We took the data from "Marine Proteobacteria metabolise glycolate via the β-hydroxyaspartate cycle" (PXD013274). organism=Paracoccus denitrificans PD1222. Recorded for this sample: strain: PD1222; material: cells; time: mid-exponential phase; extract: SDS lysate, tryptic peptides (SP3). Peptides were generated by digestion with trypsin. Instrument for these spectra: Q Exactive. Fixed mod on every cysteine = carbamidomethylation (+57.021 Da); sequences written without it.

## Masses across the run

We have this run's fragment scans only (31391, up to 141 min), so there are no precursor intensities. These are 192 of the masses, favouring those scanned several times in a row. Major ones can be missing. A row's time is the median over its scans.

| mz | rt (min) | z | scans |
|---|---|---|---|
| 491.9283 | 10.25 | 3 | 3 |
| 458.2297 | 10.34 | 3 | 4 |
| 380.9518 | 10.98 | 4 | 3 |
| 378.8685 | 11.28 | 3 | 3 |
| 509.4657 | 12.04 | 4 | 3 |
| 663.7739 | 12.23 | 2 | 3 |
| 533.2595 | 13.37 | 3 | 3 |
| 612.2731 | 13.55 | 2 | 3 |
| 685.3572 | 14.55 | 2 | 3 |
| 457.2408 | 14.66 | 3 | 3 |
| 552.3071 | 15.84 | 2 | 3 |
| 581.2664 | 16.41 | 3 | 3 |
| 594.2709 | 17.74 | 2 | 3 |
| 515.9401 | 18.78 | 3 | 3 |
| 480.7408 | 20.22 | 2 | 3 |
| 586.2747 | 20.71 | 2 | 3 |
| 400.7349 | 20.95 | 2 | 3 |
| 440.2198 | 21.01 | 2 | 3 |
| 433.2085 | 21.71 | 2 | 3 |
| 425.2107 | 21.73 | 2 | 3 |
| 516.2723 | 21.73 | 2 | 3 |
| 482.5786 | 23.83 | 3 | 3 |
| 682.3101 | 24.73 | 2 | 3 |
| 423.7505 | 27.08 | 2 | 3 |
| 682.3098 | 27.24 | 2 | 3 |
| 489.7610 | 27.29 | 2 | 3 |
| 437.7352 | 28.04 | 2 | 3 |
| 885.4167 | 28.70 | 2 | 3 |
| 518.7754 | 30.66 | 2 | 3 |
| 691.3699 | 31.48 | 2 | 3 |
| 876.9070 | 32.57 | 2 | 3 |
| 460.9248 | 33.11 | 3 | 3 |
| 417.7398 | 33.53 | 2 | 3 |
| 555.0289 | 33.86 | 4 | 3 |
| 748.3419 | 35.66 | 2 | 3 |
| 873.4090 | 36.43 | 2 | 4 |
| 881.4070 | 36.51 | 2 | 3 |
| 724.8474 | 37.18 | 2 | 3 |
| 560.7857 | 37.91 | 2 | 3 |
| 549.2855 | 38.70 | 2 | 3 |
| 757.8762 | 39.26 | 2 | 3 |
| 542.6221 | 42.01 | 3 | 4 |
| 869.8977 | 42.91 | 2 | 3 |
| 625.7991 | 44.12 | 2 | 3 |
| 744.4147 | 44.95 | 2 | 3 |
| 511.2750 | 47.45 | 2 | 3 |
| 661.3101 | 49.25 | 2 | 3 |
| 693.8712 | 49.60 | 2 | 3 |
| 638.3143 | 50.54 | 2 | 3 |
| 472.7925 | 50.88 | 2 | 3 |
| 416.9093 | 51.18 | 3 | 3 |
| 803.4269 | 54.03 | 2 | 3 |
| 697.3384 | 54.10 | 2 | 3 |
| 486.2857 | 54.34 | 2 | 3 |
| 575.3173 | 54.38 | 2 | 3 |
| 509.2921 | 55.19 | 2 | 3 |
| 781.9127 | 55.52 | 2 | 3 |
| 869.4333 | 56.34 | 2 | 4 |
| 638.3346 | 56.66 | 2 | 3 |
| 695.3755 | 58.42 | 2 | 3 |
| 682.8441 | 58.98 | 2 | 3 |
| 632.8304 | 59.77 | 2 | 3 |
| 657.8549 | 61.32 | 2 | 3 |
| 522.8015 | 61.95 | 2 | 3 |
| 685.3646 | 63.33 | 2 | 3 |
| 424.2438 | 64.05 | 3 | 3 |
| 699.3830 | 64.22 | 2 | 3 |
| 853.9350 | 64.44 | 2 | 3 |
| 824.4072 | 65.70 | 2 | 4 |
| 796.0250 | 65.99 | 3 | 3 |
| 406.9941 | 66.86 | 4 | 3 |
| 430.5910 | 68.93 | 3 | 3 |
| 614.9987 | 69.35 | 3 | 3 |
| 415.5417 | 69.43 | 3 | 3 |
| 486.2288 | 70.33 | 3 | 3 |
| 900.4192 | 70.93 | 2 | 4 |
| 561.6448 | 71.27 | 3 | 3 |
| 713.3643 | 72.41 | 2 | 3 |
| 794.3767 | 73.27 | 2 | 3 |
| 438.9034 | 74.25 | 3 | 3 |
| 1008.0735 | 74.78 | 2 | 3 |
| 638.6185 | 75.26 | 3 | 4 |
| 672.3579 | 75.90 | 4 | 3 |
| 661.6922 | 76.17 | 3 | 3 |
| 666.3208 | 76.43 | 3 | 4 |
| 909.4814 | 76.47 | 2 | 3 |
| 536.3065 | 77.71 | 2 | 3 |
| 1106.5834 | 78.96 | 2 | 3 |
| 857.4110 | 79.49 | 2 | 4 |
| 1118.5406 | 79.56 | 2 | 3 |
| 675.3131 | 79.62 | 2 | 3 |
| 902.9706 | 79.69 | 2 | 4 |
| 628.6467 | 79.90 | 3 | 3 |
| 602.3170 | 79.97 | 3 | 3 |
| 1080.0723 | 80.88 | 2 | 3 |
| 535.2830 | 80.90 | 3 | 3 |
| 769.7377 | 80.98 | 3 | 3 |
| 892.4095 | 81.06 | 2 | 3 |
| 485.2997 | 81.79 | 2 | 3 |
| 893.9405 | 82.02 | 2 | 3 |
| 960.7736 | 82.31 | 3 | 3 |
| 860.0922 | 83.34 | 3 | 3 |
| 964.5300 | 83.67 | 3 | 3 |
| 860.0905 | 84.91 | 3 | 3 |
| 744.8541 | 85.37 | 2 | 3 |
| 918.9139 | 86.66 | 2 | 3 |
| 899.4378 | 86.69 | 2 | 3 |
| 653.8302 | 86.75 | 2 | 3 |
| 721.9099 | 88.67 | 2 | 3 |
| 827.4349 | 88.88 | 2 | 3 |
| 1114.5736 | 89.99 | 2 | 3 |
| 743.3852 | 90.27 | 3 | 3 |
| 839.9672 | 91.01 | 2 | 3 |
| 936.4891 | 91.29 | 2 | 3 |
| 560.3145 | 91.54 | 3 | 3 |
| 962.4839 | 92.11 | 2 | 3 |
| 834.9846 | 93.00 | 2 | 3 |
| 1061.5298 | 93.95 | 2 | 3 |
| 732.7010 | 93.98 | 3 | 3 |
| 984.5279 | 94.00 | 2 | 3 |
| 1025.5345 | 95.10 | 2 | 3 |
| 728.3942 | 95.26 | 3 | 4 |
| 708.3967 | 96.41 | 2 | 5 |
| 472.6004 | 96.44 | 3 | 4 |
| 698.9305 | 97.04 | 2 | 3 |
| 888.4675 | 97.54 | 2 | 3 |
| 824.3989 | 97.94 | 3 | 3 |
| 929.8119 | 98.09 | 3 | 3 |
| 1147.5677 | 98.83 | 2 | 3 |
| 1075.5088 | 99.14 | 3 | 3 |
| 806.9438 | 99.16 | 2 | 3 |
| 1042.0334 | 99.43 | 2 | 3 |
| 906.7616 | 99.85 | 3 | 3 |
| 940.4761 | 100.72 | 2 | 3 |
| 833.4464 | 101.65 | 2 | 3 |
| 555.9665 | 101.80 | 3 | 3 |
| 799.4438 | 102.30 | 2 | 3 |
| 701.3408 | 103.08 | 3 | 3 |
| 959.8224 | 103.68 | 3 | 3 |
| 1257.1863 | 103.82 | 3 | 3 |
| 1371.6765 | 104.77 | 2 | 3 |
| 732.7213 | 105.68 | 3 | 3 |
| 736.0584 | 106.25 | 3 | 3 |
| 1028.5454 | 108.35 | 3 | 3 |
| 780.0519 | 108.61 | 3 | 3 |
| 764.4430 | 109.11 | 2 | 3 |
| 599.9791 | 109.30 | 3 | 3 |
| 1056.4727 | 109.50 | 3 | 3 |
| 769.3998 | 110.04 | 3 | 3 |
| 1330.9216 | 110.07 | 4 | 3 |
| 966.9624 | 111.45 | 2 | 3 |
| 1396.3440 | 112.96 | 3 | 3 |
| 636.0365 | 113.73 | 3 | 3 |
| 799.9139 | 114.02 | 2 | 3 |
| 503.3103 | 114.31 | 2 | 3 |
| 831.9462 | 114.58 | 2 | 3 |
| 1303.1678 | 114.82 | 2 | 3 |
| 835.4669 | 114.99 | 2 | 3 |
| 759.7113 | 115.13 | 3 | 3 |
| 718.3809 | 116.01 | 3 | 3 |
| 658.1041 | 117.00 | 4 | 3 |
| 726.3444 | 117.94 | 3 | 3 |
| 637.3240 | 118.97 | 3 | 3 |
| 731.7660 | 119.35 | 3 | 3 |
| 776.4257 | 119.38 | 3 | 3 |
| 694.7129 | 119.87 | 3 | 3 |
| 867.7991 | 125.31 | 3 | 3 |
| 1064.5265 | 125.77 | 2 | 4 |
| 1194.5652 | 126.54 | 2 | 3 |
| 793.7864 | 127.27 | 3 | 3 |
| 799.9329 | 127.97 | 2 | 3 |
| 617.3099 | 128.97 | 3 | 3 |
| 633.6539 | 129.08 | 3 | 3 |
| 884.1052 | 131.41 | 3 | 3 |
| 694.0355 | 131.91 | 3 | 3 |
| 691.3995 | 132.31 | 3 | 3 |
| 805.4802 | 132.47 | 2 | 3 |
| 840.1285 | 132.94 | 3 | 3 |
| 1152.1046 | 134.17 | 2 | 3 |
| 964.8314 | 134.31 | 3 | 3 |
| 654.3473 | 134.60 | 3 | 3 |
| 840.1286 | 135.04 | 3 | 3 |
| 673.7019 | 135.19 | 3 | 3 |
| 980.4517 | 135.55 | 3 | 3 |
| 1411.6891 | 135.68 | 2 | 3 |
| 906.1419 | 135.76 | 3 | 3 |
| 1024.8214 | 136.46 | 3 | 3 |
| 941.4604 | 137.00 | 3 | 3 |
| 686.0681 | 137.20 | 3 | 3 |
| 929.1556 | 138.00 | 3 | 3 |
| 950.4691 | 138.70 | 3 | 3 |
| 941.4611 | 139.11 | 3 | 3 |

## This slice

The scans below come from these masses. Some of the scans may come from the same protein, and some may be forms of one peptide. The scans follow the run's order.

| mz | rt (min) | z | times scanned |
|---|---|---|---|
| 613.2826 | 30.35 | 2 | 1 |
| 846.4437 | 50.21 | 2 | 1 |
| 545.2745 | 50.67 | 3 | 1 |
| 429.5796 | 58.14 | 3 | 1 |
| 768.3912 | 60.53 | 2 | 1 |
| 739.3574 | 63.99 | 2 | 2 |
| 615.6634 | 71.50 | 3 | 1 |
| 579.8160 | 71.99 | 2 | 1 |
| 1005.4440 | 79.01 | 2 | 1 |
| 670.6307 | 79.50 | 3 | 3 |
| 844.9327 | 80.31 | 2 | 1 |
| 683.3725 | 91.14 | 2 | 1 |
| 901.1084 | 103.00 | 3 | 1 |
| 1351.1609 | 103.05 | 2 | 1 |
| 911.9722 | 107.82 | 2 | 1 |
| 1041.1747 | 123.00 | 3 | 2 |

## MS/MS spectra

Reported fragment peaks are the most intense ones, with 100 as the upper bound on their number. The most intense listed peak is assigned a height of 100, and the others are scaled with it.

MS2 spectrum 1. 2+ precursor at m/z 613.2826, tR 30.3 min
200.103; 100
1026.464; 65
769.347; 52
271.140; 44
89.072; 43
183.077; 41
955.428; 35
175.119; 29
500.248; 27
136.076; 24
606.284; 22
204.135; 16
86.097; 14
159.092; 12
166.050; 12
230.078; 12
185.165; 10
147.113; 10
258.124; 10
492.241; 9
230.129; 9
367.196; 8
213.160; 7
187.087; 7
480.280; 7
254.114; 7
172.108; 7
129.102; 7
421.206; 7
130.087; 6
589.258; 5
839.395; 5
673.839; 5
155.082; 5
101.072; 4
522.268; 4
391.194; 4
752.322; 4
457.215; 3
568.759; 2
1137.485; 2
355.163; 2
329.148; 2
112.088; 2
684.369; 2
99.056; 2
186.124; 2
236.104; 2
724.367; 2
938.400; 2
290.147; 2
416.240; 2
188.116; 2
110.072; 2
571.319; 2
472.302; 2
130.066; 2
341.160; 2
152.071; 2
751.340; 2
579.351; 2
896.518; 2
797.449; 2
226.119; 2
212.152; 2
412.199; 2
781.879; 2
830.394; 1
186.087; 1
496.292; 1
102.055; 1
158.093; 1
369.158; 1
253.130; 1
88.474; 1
Fragment annotation: imm(Q) 101.072; imm(R-NH3) 112.088; imm(Y) 136.076; y1-NH3 158.093; imm(W) 159.092; a2 172.108; y1 175.119; b2-NH3 183.077; b2 200.103; internal AW-CO 230.129; b3-H2O 253.130; b3-NH3 254.114; internal AW 258.124; b3 271.140; y2 290.147; y3 391.194; b4 457.215; y4 492.241; y9-H2O²⁺ 568.759; y5-NH3 589.258; y5 606.284; y6-H2O 751.340; y6-NH3 752.322; y6 769.347; y7-NH3 938.400; y7 955.428; y8 1026.464
Peptide call: AQAWYNTTDR
Probability: 99%
Protein: Outer membrane protein assembly factor BamA (bamA, A1B971)
Further peaks fit a co-eluting peptide: DNVVIHEGTLK/2 at m/z 612.83, with y1 147.113; b2 230.078; b3 329.148; y6 684.369; y7 797.449; y8 896.518

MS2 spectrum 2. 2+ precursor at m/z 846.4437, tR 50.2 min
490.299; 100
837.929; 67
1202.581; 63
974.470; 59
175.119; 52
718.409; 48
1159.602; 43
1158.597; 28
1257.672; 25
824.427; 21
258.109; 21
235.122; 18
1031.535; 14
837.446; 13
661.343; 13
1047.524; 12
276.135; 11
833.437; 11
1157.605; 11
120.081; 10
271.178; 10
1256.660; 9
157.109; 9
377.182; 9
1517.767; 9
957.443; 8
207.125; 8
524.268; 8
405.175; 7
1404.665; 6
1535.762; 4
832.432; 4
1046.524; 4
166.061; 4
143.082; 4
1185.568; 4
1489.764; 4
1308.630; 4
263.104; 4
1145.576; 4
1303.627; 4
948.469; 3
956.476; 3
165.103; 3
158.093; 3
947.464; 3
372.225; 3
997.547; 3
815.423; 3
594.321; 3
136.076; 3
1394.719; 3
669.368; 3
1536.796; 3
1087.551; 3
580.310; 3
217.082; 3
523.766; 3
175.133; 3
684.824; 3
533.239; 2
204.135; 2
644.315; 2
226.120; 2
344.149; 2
Fragment annotation: imm(Y) 136.076; y1-H2O 157.109; y1-NH3 158.093; y1 175.119; internal TD 217.082; y2-NH3 271.178; y3-NH3 372.225; internal VYN 377.182; y4 490.299; b6-NH3 644.315; b6 661.343; y6 718.409; y7-H2O 815.423; y7 833.437; precursor-NH3²⁺ 837.929; b9-NH3 957.443; b9 974.470; y9 1031.535; b10 1087.551; y10 1145.576; b11 1202.581; b12 1303.627; y11 1308.630; b13 1404.665; a14 1489.764; b14 1517.767; y14 1535.762
Peptide call: RGAVYNPTDIDTTIR
Probability: 99%
Protein: Outer membrane protein assembly factor BamA (bamA, A1B971)
Further peaks fit a co-eluting peptide: AADFQPIDYPRPDGK/2 at m/z 845.41, with b2 143.082; y2 204.135; b3 258.109; b4 405.175; b5 533.239; y6 669.368; y7 832.432; y8 947.464

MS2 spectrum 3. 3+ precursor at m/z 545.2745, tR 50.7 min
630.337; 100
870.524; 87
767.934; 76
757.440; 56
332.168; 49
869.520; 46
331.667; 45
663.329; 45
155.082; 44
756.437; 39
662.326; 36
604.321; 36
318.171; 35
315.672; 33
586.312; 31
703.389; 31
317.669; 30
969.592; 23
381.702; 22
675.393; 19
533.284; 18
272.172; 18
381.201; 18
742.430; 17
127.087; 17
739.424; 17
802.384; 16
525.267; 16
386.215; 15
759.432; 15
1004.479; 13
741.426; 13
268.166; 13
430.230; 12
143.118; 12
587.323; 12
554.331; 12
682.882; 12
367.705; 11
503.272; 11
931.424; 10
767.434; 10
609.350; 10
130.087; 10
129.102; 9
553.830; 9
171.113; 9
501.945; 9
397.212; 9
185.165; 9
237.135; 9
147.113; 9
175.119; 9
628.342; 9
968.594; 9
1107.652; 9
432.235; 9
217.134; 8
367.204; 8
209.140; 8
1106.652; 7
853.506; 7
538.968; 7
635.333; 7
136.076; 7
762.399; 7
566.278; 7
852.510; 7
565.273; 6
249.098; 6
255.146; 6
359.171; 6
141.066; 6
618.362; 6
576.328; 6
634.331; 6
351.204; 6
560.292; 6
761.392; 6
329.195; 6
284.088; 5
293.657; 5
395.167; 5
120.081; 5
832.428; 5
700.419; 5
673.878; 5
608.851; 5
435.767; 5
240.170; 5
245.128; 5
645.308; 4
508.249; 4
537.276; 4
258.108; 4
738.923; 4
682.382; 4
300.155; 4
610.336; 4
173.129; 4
Fragment annotation: imm(F) 120.081; y1 175.119; y2-NH3 255.146; y2 272.172; b5-H2O²⁺ 293.657; y5²⁺ 315.672; internal PFN 359.171; y3 386.215; b3 432.235; b4 503.272; y4 533.284; y10²⁺ 566.278; a5 576.328; b5-H2O 586.312; b5 604.321; y5 630.337; a6 675.393; b6 703.389; y7 802.384; b7 832.428; y8 931.424; b9 1004.479
Peptide call: RQFATVEGDPFNPR
Probability: 99%
Protein: Outer membrane protein assembly factor BamA (bamA, A1B971)

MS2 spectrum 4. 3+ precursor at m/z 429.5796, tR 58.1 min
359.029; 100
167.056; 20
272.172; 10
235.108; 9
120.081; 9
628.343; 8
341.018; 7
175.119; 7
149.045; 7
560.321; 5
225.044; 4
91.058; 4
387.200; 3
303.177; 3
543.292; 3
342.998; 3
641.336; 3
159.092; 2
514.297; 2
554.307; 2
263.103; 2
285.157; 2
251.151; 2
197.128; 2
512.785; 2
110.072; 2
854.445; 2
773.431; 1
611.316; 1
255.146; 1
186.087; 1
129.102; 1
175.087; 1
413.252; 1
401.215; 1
Fragment annotation: imm(F) 120.081; y1 175.119; y2-NH3 255.146; y2 272.172; internal GLN 285.157; y3 401.215; b4 413.252; y4 514.297; b5-NH3 543.292; b5 560.321; y5-NH3 611.316; y5 628.343; b7 773.431
Peptide call: KGLNFVNIEPR
Probability: 99%
Protein: Outer membrane protein assembly factor BamA (bamA, A1B971)

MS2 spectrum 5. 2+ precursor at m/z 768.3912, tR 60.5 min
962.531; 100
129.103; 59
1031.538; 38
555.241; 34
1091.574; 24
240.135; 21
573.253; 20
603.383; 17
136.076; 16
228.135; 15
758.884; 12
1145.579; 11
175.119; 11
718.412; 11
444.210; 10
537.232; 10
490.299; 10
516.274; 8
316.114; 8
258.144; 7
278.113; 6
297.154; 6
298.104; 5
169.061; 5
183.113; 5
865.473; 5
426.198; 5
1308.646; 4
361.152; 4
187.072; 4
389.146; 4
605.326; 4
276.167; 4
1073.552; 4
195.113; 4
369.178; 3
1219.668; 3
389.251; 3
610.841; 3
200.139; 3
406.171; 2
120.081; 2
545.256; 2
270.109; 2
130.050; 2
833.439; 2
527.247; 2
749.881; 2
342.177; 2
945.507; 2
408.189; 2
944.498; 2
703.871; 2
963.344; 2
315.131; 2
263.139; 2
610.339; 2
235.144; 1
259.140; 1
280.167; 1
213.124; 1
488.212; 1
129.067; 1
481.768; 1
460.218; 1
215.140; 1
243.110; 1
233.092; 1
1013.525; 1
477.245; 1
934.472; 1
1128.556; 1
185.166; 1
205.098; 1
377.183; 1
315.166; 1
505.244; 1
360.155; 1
Relative to scan 2, this peptide measures about 156.11 Da lighter. Shared peaks include scan 2's y1, y4, y6, y7, y9, y10 and y11. Moved by the same mass: that scan's b6 to 505.244 (b5 here).
Fragment annotation: b2 129.067; imm(Y) 136.076; y1 175.119; a3 200.139; b3 228.135; internal VYN 377.183; y3 389.251; a5 477.245; b5-NH3 488.212; y4 490.299; b5 505.244; y9²⁺ 516.274; y5 605.326; y6 718.412; y7 833.439; y9-H2O 1013.525; y9 1031.538; y10-NH3 1128.556; y10 1145.579; y11 1308.646
Peptide call: GAVYNPTDIDTTIR
Probability: 98%
Protein: Outer membrane protein assembly factor BamA (bamA, A1B971)
Further peaks fit a co-eluting peptide: EGEKEPFDLTITR/2 at m/z 767.89, with b2 187.072; y2 276.167; b3 316.114; b4 444.210; b5 573.253; y5 603.383; y8 962.531; y9 1091.574; y10 1219.668

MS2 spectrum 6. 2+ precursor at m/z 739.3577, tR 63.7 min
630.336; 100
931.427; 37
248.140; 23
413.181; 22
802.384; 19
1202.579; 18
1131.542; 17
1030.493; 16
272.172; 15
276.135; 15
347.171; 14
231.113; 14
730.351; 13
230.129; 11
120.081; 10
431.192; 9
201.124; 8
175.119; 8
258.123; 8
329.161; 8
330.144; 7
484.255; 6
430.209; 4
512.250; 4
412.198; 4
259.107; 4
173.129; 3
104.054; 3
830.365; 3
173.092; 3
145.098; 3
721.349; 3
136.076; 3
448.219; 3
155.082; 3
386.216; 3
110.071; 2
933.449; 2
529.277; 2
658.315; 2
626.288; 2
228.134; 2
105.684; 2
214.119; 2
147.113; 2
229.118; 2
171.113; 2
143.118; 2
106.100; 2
Relative to scan 3, this peptide measures about 156.10 Da lighter. The peaks in common include that scan's y1, y2, y3, y5, y7 and y8. Moved by the same mass: that scan's b3 to 276.135 (b2 here), b4 to 347.171 (b3 here), b5 to 448.219 (b4 here).
Fragment annotation: imm(F) 120.081; internal AT-CO 145.098; internal AT-H2O 155.082; internal AT 173.092; internal TV-CO 173.129; y1 175.119; internal TV 201.124; internal VE 229.118; a2 248.140; b2-H2O 258.123; b2-NH3 259.107; y2 272.172; b2 276.135; b3-H2O 329.161; b3-NH3 330.144; b3 347.171; y3 386.216; b4-H2O 430.209; b4-NH3 431.192; b4 448.219; b5-H2O 529.277; y5 630.336; b6-H2O 658.315; precursor-H2O²⁺ 730.351; y7 802.384; b8-H2O 830.365; y8 931.427; y9 1030.493; y10 1131.542; y11 1202.579
Peptide call: QFATVEGDPFNPR
Probability: 99%
Protein: Outer membrane protein assembly factor BamA (bamA, A1B971)

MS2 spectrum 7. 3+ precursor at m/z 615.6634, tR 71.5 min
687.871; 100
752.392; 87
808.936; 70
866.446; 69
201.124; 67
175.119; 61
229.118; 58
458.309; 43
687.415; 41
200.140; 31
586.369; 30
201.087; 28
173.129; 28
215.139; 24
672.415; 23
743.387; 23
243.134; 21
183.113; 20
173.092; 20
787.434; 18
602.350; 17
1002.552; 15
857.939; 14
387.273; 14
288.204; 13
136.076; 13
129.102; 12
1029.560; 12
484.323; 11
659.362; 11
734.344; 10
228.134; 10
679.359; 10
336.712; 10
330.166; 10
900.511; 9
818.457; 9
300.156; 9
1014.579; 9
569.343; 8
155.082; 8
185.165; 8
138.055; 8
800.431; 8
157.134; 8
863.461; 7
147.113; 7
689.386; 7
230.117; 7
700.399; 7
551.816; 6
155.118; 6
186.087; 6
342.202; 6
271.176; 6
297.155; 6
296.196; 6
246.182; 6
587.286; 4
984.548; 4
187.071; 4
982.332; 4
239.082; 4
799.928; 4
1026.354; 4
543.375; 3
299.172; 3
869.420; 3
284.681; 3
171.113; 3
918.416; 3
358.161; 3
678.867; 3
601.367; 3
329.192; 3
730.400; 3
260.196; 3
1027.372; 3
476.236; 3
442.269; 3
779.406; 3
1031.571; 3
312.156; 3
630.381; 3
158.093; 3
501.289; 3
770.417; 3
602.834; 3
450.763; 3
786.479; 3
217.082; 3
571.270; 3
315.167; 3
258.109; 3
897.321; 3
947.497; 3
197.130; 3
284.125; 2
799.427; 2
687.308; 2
Fragment annotation: y1-NH3 158.093; y1 175.119; internal EG 187.071; internal TL-H2O 197.130; a2 201.124; internal TL 215.139; b2 229.118; internal IE 243.134; internal IEG 300.156; internal TLD-H2O 312.156; internal TLD 330.166; y5²⁺ 336.712; b3 342.202; internal DIE 358.161; y7²⁺ 450.763; y8²⁺ 501.289; y4 543.375; y9²⁺ 551.816; y11²⁺ 659.362; y5 672.415; y12-H2O²⁺ 678.867; y12-NH3²⁺ 679.359; y12²⁺ 687.871; y13-H2O²⁺ 743.387; y13²⁺ 752.392; y6-NH3 770.417; y14-H2O²⁺ 799.928; y14²⁺ 808.936; y15-NH3²⁺ 857.939; y15²⁺ 866.446; y8-NH3 984.548
Peptide call: IDIEGNTTTLDEVIRR
Probability: 99%
Protein: Outer membrane protein assembly factor BamA (bamA, A1B971)

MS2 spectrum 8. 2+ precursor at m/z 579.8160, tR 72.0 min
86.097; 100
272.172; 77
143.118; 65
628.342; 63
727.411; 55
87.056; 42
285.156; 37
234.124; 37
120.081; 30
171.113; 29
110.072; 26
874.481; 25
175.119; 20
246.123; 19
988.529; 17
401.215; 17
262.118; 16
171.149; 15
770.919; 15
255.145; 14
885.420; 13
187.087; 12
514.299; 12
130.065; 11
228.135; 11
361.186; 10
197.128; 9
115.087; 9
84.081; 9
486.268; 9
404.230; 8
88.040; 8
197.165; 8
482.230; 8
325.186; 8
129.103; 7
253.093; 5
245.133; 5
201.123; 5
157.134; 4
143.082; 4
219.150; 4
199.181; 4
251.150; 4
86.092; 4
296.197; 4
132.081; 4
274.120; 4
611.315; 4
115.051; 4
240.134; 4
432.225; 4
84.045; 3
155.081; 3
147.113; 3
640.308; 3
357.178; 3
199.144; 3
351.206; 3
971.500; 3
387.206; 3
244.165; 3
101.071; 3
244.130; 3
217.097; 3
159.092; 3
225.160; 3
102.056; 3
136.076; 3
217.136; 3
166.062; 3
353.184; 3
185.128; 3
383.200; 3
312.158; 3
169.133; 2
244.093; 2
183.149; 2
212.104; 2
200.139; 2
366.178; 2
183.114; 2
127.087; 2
Against scan 4, the neutral mass is about 128.10 Da lighter. Recurring here: scan 4's y1, y2, y3, y4 and y5. Shifted by that mass: scan 4's b4 to 285.156 (b3 here), b5 to 432.225 (b4 here).
Fragment annotation: imm(E-H2O) 84.045; imm(L/I) 86.097; imm(N) 87.056; imm(E) 102.056; imm(F) 120.081; a2 143.118; b2 171.113; y1 175.119; internal LN-CO 200.139; internal LN 228.135; internal NF-CO 234.124; y2-NH3 255.145; internal NF 262.118; y2 272.172; b3 285.156; internal NIE 357.178; internal NFV 361.186; y3-H2O 383.200; y3 401.215; a4 404.230; b4 432.225; y4 514.299; y5-NH3 611.315; y5 628.342; y6 727.411; y7 874.481; y8-NH3 971.500; y8 988.529
Peptide call: GLNFVNIEPR
Probability: 99%
Protein: Outer membrane protein assembly factor BamA (bamA, A1B971)

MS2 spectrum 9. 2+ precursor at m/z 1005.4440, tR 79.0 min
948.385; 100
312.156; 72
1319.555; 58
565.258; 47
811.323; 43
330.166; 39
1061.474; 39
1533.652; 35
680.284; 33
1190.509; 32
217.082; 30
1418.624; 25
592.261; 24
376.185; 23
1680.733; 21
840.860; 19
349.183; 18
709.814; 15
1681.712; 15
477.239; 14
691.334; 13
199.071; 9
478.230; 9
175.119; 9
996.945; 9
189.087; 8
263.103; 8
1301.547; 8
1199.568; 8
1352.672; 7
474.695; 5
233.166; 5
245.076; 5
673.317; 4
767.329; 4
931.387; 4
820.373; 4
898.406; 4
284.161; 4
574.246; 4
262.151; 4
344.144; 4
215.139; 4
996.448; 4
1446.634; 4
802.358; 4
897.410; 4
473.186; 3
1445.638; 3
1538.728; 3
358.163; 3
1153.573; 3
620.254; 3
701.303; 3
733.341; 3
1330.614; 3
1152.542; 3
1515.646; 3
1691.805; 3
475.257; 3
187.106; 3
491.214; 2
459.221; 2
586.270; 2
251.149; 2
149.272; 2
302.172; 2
Fragment annotation: y1 175.119; a2 189.087; b2-H2O 199.071; internal TL 215.139; b2 217.082; internal IH 251.149; y2 262.151; internal FD 263.103; a3 302.172; b3-H2O 312.156; b3 330.166; internal DVE 344.144; y3 349.183; internal VEE 358.163; internal LFD 376.185; b4-H2O 459.221; internal DVEE 473.186; y8²⁺ 474.695; internal LFDV 475.257; b4 477.239; y4 478.230; internal FDVE 491.214; y5 565.258; b5-H2O 574.246; b5 592.261; b6-H2O 673.317; y6 680.284; b6 691.334; y12-NH3²⁺ 701.303; y12²⁺ 709.814; y13²⁺ 767.329; b7-H2O 802.358; y7 811.323; b7 820.373; y14²⁺ 840.860; y15²⁺ 897.410; y8 948.385; precursor-H2O²⁺ 996.448; precursor-H2O²⁺ iso1 996.945; y9 1061.474; y10 1190.509; b10 1199.568; y11-H2O 1301.547; y11 1319.555; b11 1330.614; y12 1418.624; b12 1445.638; b12 iso1 1446.634; y13-H2O 1515.646; y13 1533.652; y14 1680.733
Peptide call: DTLFDVEEIHMDSESSR
Probability: 99%
Protein: Outer membrane protein assembly factor BamA (bamA, A1B971)

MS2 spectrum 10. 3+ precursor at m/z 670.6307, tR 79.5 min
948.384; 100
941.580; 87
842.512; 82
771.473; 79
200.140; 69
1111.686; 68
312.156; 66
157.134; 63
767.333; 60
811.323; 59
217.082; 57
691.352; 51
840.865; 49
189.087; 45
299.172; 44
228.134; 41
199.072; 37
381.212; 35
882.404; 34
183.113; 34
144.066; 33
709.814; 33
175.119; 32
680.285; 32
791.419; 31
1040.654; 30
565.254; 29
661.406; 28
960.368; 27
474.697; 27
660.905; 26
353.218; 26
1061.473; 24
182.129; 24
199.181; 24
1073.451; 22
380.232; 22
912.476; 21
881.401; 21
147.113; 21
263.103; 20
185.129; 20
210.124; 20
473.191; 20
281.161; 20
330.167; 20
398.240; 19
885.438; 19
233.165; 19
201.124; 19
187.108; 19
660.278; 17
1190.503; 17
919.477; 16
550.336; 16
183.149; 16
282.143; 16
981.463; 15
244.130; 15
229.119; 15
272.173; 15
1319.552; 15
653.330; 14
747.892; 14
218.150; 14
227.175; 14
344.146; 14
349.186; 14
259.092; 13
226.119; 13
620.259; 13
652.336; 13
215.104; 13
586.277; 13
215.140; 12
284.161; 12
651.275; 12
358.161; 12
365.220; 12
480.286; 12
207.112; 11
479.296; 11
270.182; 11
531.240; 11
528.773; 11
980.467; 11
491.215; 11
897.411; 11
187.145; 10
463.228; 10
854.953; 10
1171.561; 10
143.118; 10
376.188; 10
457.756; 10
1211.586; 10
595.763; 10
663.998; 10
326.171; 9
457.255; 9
Same neutral mass as scan 9, at another charge and at about the same time. Shared peaks include that scan's y8²⁺, y9, y10, y11, y12²⁺, y13²⁺, y14²⁺ and y15²⁺.
Fragment annotation: y1 175.119; a2 189.087; b2-H2O 199.072; b2 217.082; b3-H2O 312.156; b3 330.167; internal DVE 344.146; y3 349.186; internal VEE 358.161; internal LFD 376.188; internal DVEE 473.191; y8²⁺ 474.697; internal FDVE 491.215; y9²⁺ 531.240; y5 565.254; y10²⁺ 595.763; y11-H2O²⁺ 651.275; y11²⁺ 660.278; y6 680.285; y12²⁺ 709.814; y13²⁺ 767.333; y7 811.323; y14²⁺ 840.865; y15²⁺ 897.411; y8 948.384; y9 1061.473; y10 1190.503; y11 1319.552
Peptide call: DTLFDVEEIHMDSESSR
Probability: 99%
Protein: Outer membrane protein assembly factor BamA (bamA, A1B971)

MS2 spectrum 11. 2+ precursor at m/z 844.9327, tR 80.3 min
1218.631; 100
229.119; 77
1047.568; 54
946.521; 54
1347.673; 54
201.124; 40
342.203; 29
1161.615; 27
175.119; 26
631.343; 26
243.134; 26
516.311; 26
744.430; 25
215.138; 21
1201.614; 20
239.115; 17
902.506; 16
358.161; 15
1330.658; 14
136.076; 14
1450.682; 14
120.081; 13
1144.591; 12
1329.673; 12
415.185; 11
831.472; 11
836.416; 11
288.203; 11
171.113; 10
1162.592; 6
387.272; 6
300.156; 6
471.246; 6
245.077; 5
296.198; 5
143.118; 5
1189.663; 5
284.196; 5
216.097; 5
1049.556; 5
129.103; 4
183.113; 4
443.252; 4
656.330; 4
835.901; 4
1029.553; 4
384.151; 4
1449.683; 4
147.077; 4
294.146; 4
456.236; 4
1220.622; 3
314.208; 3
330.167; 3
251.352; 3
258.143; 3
Against scan 7, the neutral mass is about 156.12 Da lighter. Shared peaks include that scan's b2, b3 and y1.
Fragment annotation: y1 175.119; a2 201.124; internal TL 215.138; internal NT 216.097; b2 229.119; internal IE 243.134; internal DE 245.077; y2 288.203; internal IEG 300.156; a3 314.208; internal TLD 330.167; b3 342.203; internal DIE 358.161; y3 387.272; internal DIEG 415.185; a4 443.252; b4 471.246; y4 516.311; y5 631.343; y6 744.430; y8 946.521; y9-H2O 1029.553; y9 1047.568; y10-NH3 1144.591; y10 1161.615; y11-NH3 1201.614; y11 1218.631; y12-H2O 1329.673; y12-NH3 1330.658; y12 1347.673
Peptide call: IDIEGNTTTLDEVIR
Probability: 90%
Protein: Outer membrane protein assembly factor BamA (bamA, A1B971)

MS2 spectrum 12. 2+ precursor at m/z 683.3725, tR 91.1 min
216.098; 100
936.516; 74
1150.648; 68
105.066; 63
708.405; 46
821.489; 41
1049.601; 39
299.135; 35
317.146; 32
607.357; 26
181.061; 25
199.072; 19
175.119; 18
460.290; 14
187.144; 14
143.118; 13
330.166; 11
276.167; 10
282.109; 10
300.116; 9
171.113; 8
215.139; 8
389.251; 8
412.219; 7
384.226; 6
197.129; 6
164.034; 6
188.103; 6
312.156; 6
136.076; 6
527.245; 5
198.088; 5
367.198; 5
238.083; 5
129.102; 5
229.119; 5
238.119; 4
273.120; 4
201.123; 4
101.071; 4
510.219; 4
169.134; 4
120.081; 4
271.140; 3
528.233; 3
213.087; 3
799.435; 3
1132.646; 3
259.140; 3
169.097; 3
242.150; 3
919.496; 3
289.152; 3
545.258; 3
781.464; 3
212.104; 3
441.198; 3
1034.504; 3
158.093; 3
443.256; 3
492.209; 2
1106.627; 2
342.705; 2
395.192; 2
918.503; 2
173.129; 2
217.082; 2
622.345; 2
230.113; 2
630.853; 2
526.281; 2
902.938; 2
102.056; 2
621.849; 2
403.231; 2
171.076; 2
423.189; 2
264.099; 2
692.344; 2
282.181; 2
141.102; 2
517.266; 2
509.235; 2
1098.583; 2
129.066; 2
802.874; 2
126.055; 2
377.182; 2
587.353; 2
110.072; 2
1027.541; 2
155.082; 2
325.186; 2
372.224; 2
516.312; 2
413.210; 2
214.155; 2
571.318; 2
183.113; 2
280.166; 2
Fragment annotation: imm(Q) 101.071; imm(F) 120.081; y1-NH3 158.093; y1 175.119; internal TL-CO 187.144; a2 188.103; internal TL-H2O 197.129; b2-H2O 198.088; b2-NH3 199.072; internal LD-CO 201.123; internal QT-H2O 212.104; internal TL 215.139; b2 216.098; internal LD 229.119; internal QT 230.113; y2-NH3 259.140; y2 276.167; a3 289.152; b3-H2O 299.135; b3-NH3 300.116; internal TLD-H2O 312.156; b3 317.146; internal TLD 330.166; y3-NH3 372.224; y3 389.251; b4-H2O 412.219; y4 460.290; a5 517.266; b5-H2O 527.245; b5-NH3 528.233; b5 545.258; y5 607.357; y11-H2O²⁺ 630.853; y6 708.405; y7 821.489; y8-H2O 918.503; y8-NH3 919.496; y8 936.516; y9 1049.601; y10-H2O 1132.646; y10 1150.648
Peptide call: SQTLDLTFALTR
Probability: 99%
Protein: Outer membrane protein assembly factor BamA (bamA, A1B971)
Further peaks fit a co-eluting peptide: QIAMHIAATNPASLSEADLDPALVER/4 at m/z 684.10, with b2 242.150; y3 403.231; y4 516.312; y5 587.353; y7 799.435; y9 1027.541; y10 1098.583

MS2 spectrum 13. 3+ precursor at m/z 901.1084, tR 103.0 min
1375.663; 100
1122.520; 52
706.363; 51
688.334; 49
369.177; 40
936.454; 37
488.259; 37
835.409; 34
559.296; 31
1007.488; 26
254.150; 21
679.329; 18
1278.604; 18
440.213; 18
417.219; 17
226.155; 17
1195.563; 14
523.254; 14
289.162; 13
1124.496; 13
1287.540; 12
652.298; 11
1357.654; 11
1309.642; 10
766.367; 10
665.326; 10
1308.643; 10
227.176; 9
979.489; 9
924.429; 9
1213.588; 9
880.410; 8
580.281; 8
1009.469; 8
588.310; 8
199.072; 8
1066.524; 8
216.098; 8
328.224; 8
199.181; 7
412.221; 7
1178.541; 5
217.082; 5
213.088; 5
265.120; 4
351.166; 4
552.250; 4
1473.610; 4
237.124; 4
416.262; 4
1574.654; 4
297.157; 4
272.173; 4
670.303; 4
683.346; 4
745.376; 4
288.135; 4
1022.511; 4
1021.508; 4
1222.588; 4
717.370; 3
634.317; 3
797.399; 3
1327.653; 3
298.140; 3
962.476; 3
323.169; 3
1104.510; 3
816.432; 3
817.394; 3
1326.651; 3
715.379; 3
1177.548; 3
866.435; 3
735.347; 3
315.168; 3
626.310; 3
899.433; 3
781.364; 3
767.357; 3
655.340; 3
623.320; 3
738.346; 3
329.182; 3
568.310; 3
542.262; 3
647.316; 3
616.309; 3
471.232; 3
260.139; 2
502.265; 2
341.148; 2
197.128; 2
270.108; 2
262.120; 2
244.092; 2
Fragment annotation: internal SE-H2O 199.072; internal NT 216.098; internal SE 217.082; a2 237.124; internal PGV 254.150; b2 265.120; y2 289.162; internal NTV-H2O 297.157; internal NTV 315.168; internal TIN 329.182; internal PGVD 369.177; y3 417.219; internal PGVDA 440.213; y4-NH3 471.232; y4 488.259; y5-NH3 542.262; b5-H2O 552.250; y5 559.296; b6-H2O 665.326; y13-H2O²⁺ 679.329; b6 683.346; y13²⁺ 688.334; y6 706.363; b7 797.399; y7-H2O 817.394; y7 835.409; b8-H2O 880.410; y8 936.454; b9-H2O 979.489; y9 1007.488; y20²⁺ 1066.524; y10-H2O 1104.510; y10 1122.520; b11-H2O 1195.563; b11 1213.588; y12 1278.604; b12-H2O 1308.643; b12-NH3 1309.642; b12 1326.651; b12 iso1 1327.653; y13-H2O 1357.654; y13 1375.663
Peptide call: YTFGTINTVSEIPGVDATEFAAQNR
Probability: 99%
Protein: Outer membrane protein assembly factor BamA (bamA, A1B971)

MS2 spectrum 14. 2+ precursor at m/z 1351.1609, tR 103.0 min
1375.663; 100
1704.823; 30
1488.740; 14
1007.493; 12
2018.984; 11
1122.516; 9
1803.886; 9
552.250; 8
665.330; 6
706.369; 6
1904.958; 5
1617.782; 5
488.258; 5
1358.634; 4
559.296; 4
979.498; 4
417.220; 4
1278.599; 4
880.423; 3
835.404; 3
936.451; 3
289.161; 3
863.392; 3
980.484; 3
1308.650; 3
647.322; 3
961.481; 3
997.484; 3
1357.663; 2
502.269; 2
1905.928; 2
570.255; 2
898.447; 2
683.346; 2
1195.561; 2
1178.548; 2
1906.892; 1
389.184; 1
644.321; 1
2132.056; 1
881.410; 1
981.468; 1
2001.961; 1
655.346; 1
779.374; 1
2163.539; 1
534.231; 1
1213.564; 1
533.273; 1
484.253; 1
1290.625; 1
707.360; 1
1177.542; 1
Same neutral mass as scan 13, at another charge and at about the same time. The peaks in common include scan 13's y5, y6, y7, y8, y9, y10, y12 and y13.
Fragment annotation: y2 289.161; y3 417.220; y4 488.258; b5-H2O 552.250; y5 559.296; b5 570.255; a6 655.346; b6-H2O 665.330; b6 683.346; y6 706.369; b7-H2O 779.374; y7 835.404; b8-H2O 880.423; b8-NH3 881.410; y8 936.451; b9-H2O 979.498; b9-NH3 980.484; b9 997.484; y9 1007.493; y10 1122.516; b11-H2O 1195.561; b11 1213.564; y12 1278.599; b12-H2O 1308.650; y13-H2O 1357.663; y13-NH3 1358.634; y13 1375.663; y14 1488.740; y15 1617.782; y16 1704.823; y17 1803.886; y18 1904.958; y19-NH3 2001.961; y19 2018.984; y20 2132.056
Peptide call: YTFGTINTVSEIPGVDATEFAAQNR
Probability: 99%
Protein: Outer membrane protein assembly factor BamA (bamA, A1B971)

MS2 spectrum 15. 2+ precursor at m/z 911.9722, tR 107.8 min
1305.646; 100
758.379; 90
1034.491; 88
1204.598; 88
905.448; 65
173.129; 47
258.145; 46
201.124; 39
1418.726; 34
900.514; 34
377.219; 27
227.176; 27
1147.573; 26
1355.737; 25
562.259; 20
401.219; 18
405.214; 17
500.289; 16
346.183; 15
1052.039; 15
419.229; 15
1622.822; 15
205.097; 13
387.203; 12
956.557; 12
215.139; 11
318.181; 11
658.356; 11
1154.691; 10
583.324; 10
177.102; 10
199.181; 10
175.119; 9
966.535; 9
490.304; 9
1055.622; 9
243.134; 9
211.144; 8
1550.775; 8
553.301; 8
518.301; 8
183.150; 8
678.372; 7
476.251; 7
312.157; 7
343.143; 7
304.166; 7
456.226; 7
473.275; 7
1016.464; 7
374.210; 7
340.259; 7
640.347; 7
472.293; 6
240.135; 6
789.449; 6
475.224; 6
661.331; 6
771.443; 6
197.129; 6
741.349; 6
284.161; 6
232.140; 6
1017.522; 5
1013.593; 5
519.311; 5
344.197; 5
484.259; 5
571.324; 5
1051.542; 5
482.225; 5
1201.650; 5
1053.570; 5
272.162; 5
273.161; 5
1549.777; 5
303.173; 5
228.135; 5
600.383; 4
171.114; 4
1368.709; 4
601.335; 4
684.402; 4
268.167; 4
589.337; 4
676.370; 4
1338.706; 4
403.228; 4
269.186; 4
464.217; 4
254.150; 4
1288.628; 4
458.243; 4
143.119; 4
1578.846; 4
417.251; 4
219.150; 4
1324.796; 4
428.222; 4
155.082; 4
Fragment annotation: internal GI-CO 143.119; internal GI 171.114; a2 173.129; y1 175.119; internal GF-CO 177.102; internal PV 197.129; b2 201.124; internal GF 205.097; internal LT 215.139; y2 232.140; b3-H2O 240.135; internal IE 243.134; internal LTG-H2O 254.150; b3 258.145; internal LTG 272.162; internal PVS 284.161; internal VGF 304.166; internal GFL 318.181; internal FPV 344.197; y3 346.183; a4 377.219; b4-H2O 387.203; b4 405.214; internal VGFL 417.251; internal GFLT 419.229; y4 475.224; a5 490.304; b5-H2O 500.289; b5 518.301; y5 562.259; b6-H2O 601.335; b7-H2O 658.356; y6 661.331; b7 676.370; y7-NH3 741.349; y7 758.379; b8-H2O 771.443; b8 789.449; y8 905.448; y9 1034.491; y10 1147.573; y11 1204.598; y12-NH3 1288.628; y12 1305.646; y13 1418.726; y15 1622.822
Peptide call: TVGFLTGIEFPVSENGR
Probability: 99%
Protein: Outer membrane protein assembly factor BamA (bamA, A1B971)

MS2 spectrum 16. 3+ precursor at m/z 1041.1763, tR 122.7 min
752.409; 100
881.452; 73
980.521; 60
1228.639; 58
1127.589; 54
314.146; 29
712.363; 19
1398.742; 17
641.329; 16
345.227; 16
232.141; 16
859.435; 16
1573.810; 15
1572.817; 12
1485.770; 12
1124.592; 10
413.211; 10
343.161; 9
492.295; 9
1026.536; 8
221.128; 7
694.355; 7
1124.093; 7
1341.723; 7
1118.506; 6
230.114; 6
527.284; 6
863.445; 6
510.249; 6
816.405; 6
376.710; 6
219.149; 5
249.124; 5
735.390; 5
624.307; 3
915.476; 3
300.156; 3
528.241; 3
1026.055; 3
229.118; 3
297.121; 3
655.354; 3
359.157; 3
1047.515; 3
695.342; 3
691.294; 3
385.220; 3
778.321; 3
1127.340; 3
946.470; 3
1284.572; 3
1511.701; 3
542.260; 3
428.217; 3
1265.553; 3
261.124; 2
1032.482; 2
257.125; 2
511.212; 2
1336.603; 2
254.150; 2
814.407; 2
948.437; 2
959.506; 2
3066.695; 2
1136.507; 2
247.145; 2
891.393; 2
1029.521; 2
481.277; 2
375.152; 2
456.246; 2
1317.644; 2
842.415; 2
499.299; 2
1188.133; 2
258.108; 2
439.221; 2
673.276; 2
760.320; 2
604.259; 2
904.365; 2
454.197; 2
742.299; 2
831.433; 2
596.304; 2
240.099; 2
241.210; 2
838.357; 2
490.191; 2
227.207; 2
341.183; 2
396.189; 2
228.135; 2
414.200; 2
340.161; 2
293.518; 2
Fragment annotation: internal FV-CO 219.149; internal TF-CO 221.128; internal QV 228.135; internal DL 229.118; internal TQ 230.114; y2 232.141; internal FV 247.145; internal TF 249.124; internal QQ 257.125; internal PY 261.124; b3-NH3 297.121; internal DLA 300.156; b3 314.146; internal QVD 343.161; y3 345.227; internal TGTD 375.152; y6²⁺ 376.710; a4 385.220; b4-NH3 396.189; b4 413.211; internal QVDL 456.246; y4 492.295; b5-NH3 511.212; b5 528.241; b6-NH3 624.307; b6 641.329; y5 655.354; b7-H2O 694.355; b7-NH3 695.342; b7 712.363; y6-NH3 735.390; y6 752.409; a8 831.433; b8-NH3 842.415; b8 859.435; y7-H2O 863.445; y7 881.452; b9 946.470; y8 980.521; b10 1047.515; y9 1127.589; y10 1228.639; y11 1341.723; y12 1398.742; y13 1485.770; y14 1572.817; y14 iso1 1573.810
Peptide call: GQQVDLAFSTGTDTQSSGLTFVEPYFLGR
Probability: 99%
Protein: Outer membrane protein assembly factor BamA (bamA, A1B971)

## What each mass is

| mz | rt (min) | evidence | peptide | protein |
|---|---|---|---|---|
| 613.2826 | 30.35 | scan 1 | AQAWYNTTDR | bamA |
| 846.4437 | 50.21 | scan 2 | RGAVYNPTDIDTTIR | bamA |
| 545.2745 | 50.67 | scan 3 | RQFATVEGDPFNPR | bamA |
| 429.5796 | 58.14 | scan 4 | KGLNFVNIEPR | bamA |
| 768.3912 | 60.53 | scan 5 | GAVYNPTDIDTTIR | bamA |
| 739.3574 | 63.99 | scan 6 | QFATVEGDPFNPR | bamA |
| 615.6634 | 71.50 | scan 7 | IDIEGNTTTLDEVIRR | bamA |
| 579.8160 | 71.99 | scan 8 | GLNFVNIEPR | bamA |
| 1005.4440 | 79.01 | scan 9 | DTLFDVEEIHMDSESSR | bamA |
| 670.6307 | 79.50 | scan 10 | DTLFDVEEIHMDSESSR | bamA |
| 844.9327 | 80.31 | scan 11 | IDIEGNTTTLDEVIR | bamA |
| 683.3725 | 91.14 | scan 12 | SQTLDLTFALTR | bamA |
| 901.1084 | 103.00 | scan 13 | YTFGTINTVSEIPGVDATEFAAQNR | bamA |
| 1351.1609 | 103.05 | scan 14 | YTFGTINTVSEIPGVDATEFAAQNR | bamA |
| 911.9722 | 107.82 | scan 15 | TVGFLTGIEFPVSENGR | bamA |
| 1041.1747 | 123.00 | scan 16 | GQQVDLAFSTGTDTQSSGLTFVEPYFLGR | bamA |

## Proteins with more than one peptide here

- Scans 1, 2, 3, 4, 5, 6, 7, 8, 9, 10, 11, 12, 13, 14, 15 and 16: 14 peptides of Outer membrane protein assembly factor BamA (bamA, A1B971). These scans cover residues 272-296, 299-313, 322-332, 339-350, 359-387, 459-487, 493-502, 511-527 and 537-553 of its 782 residues.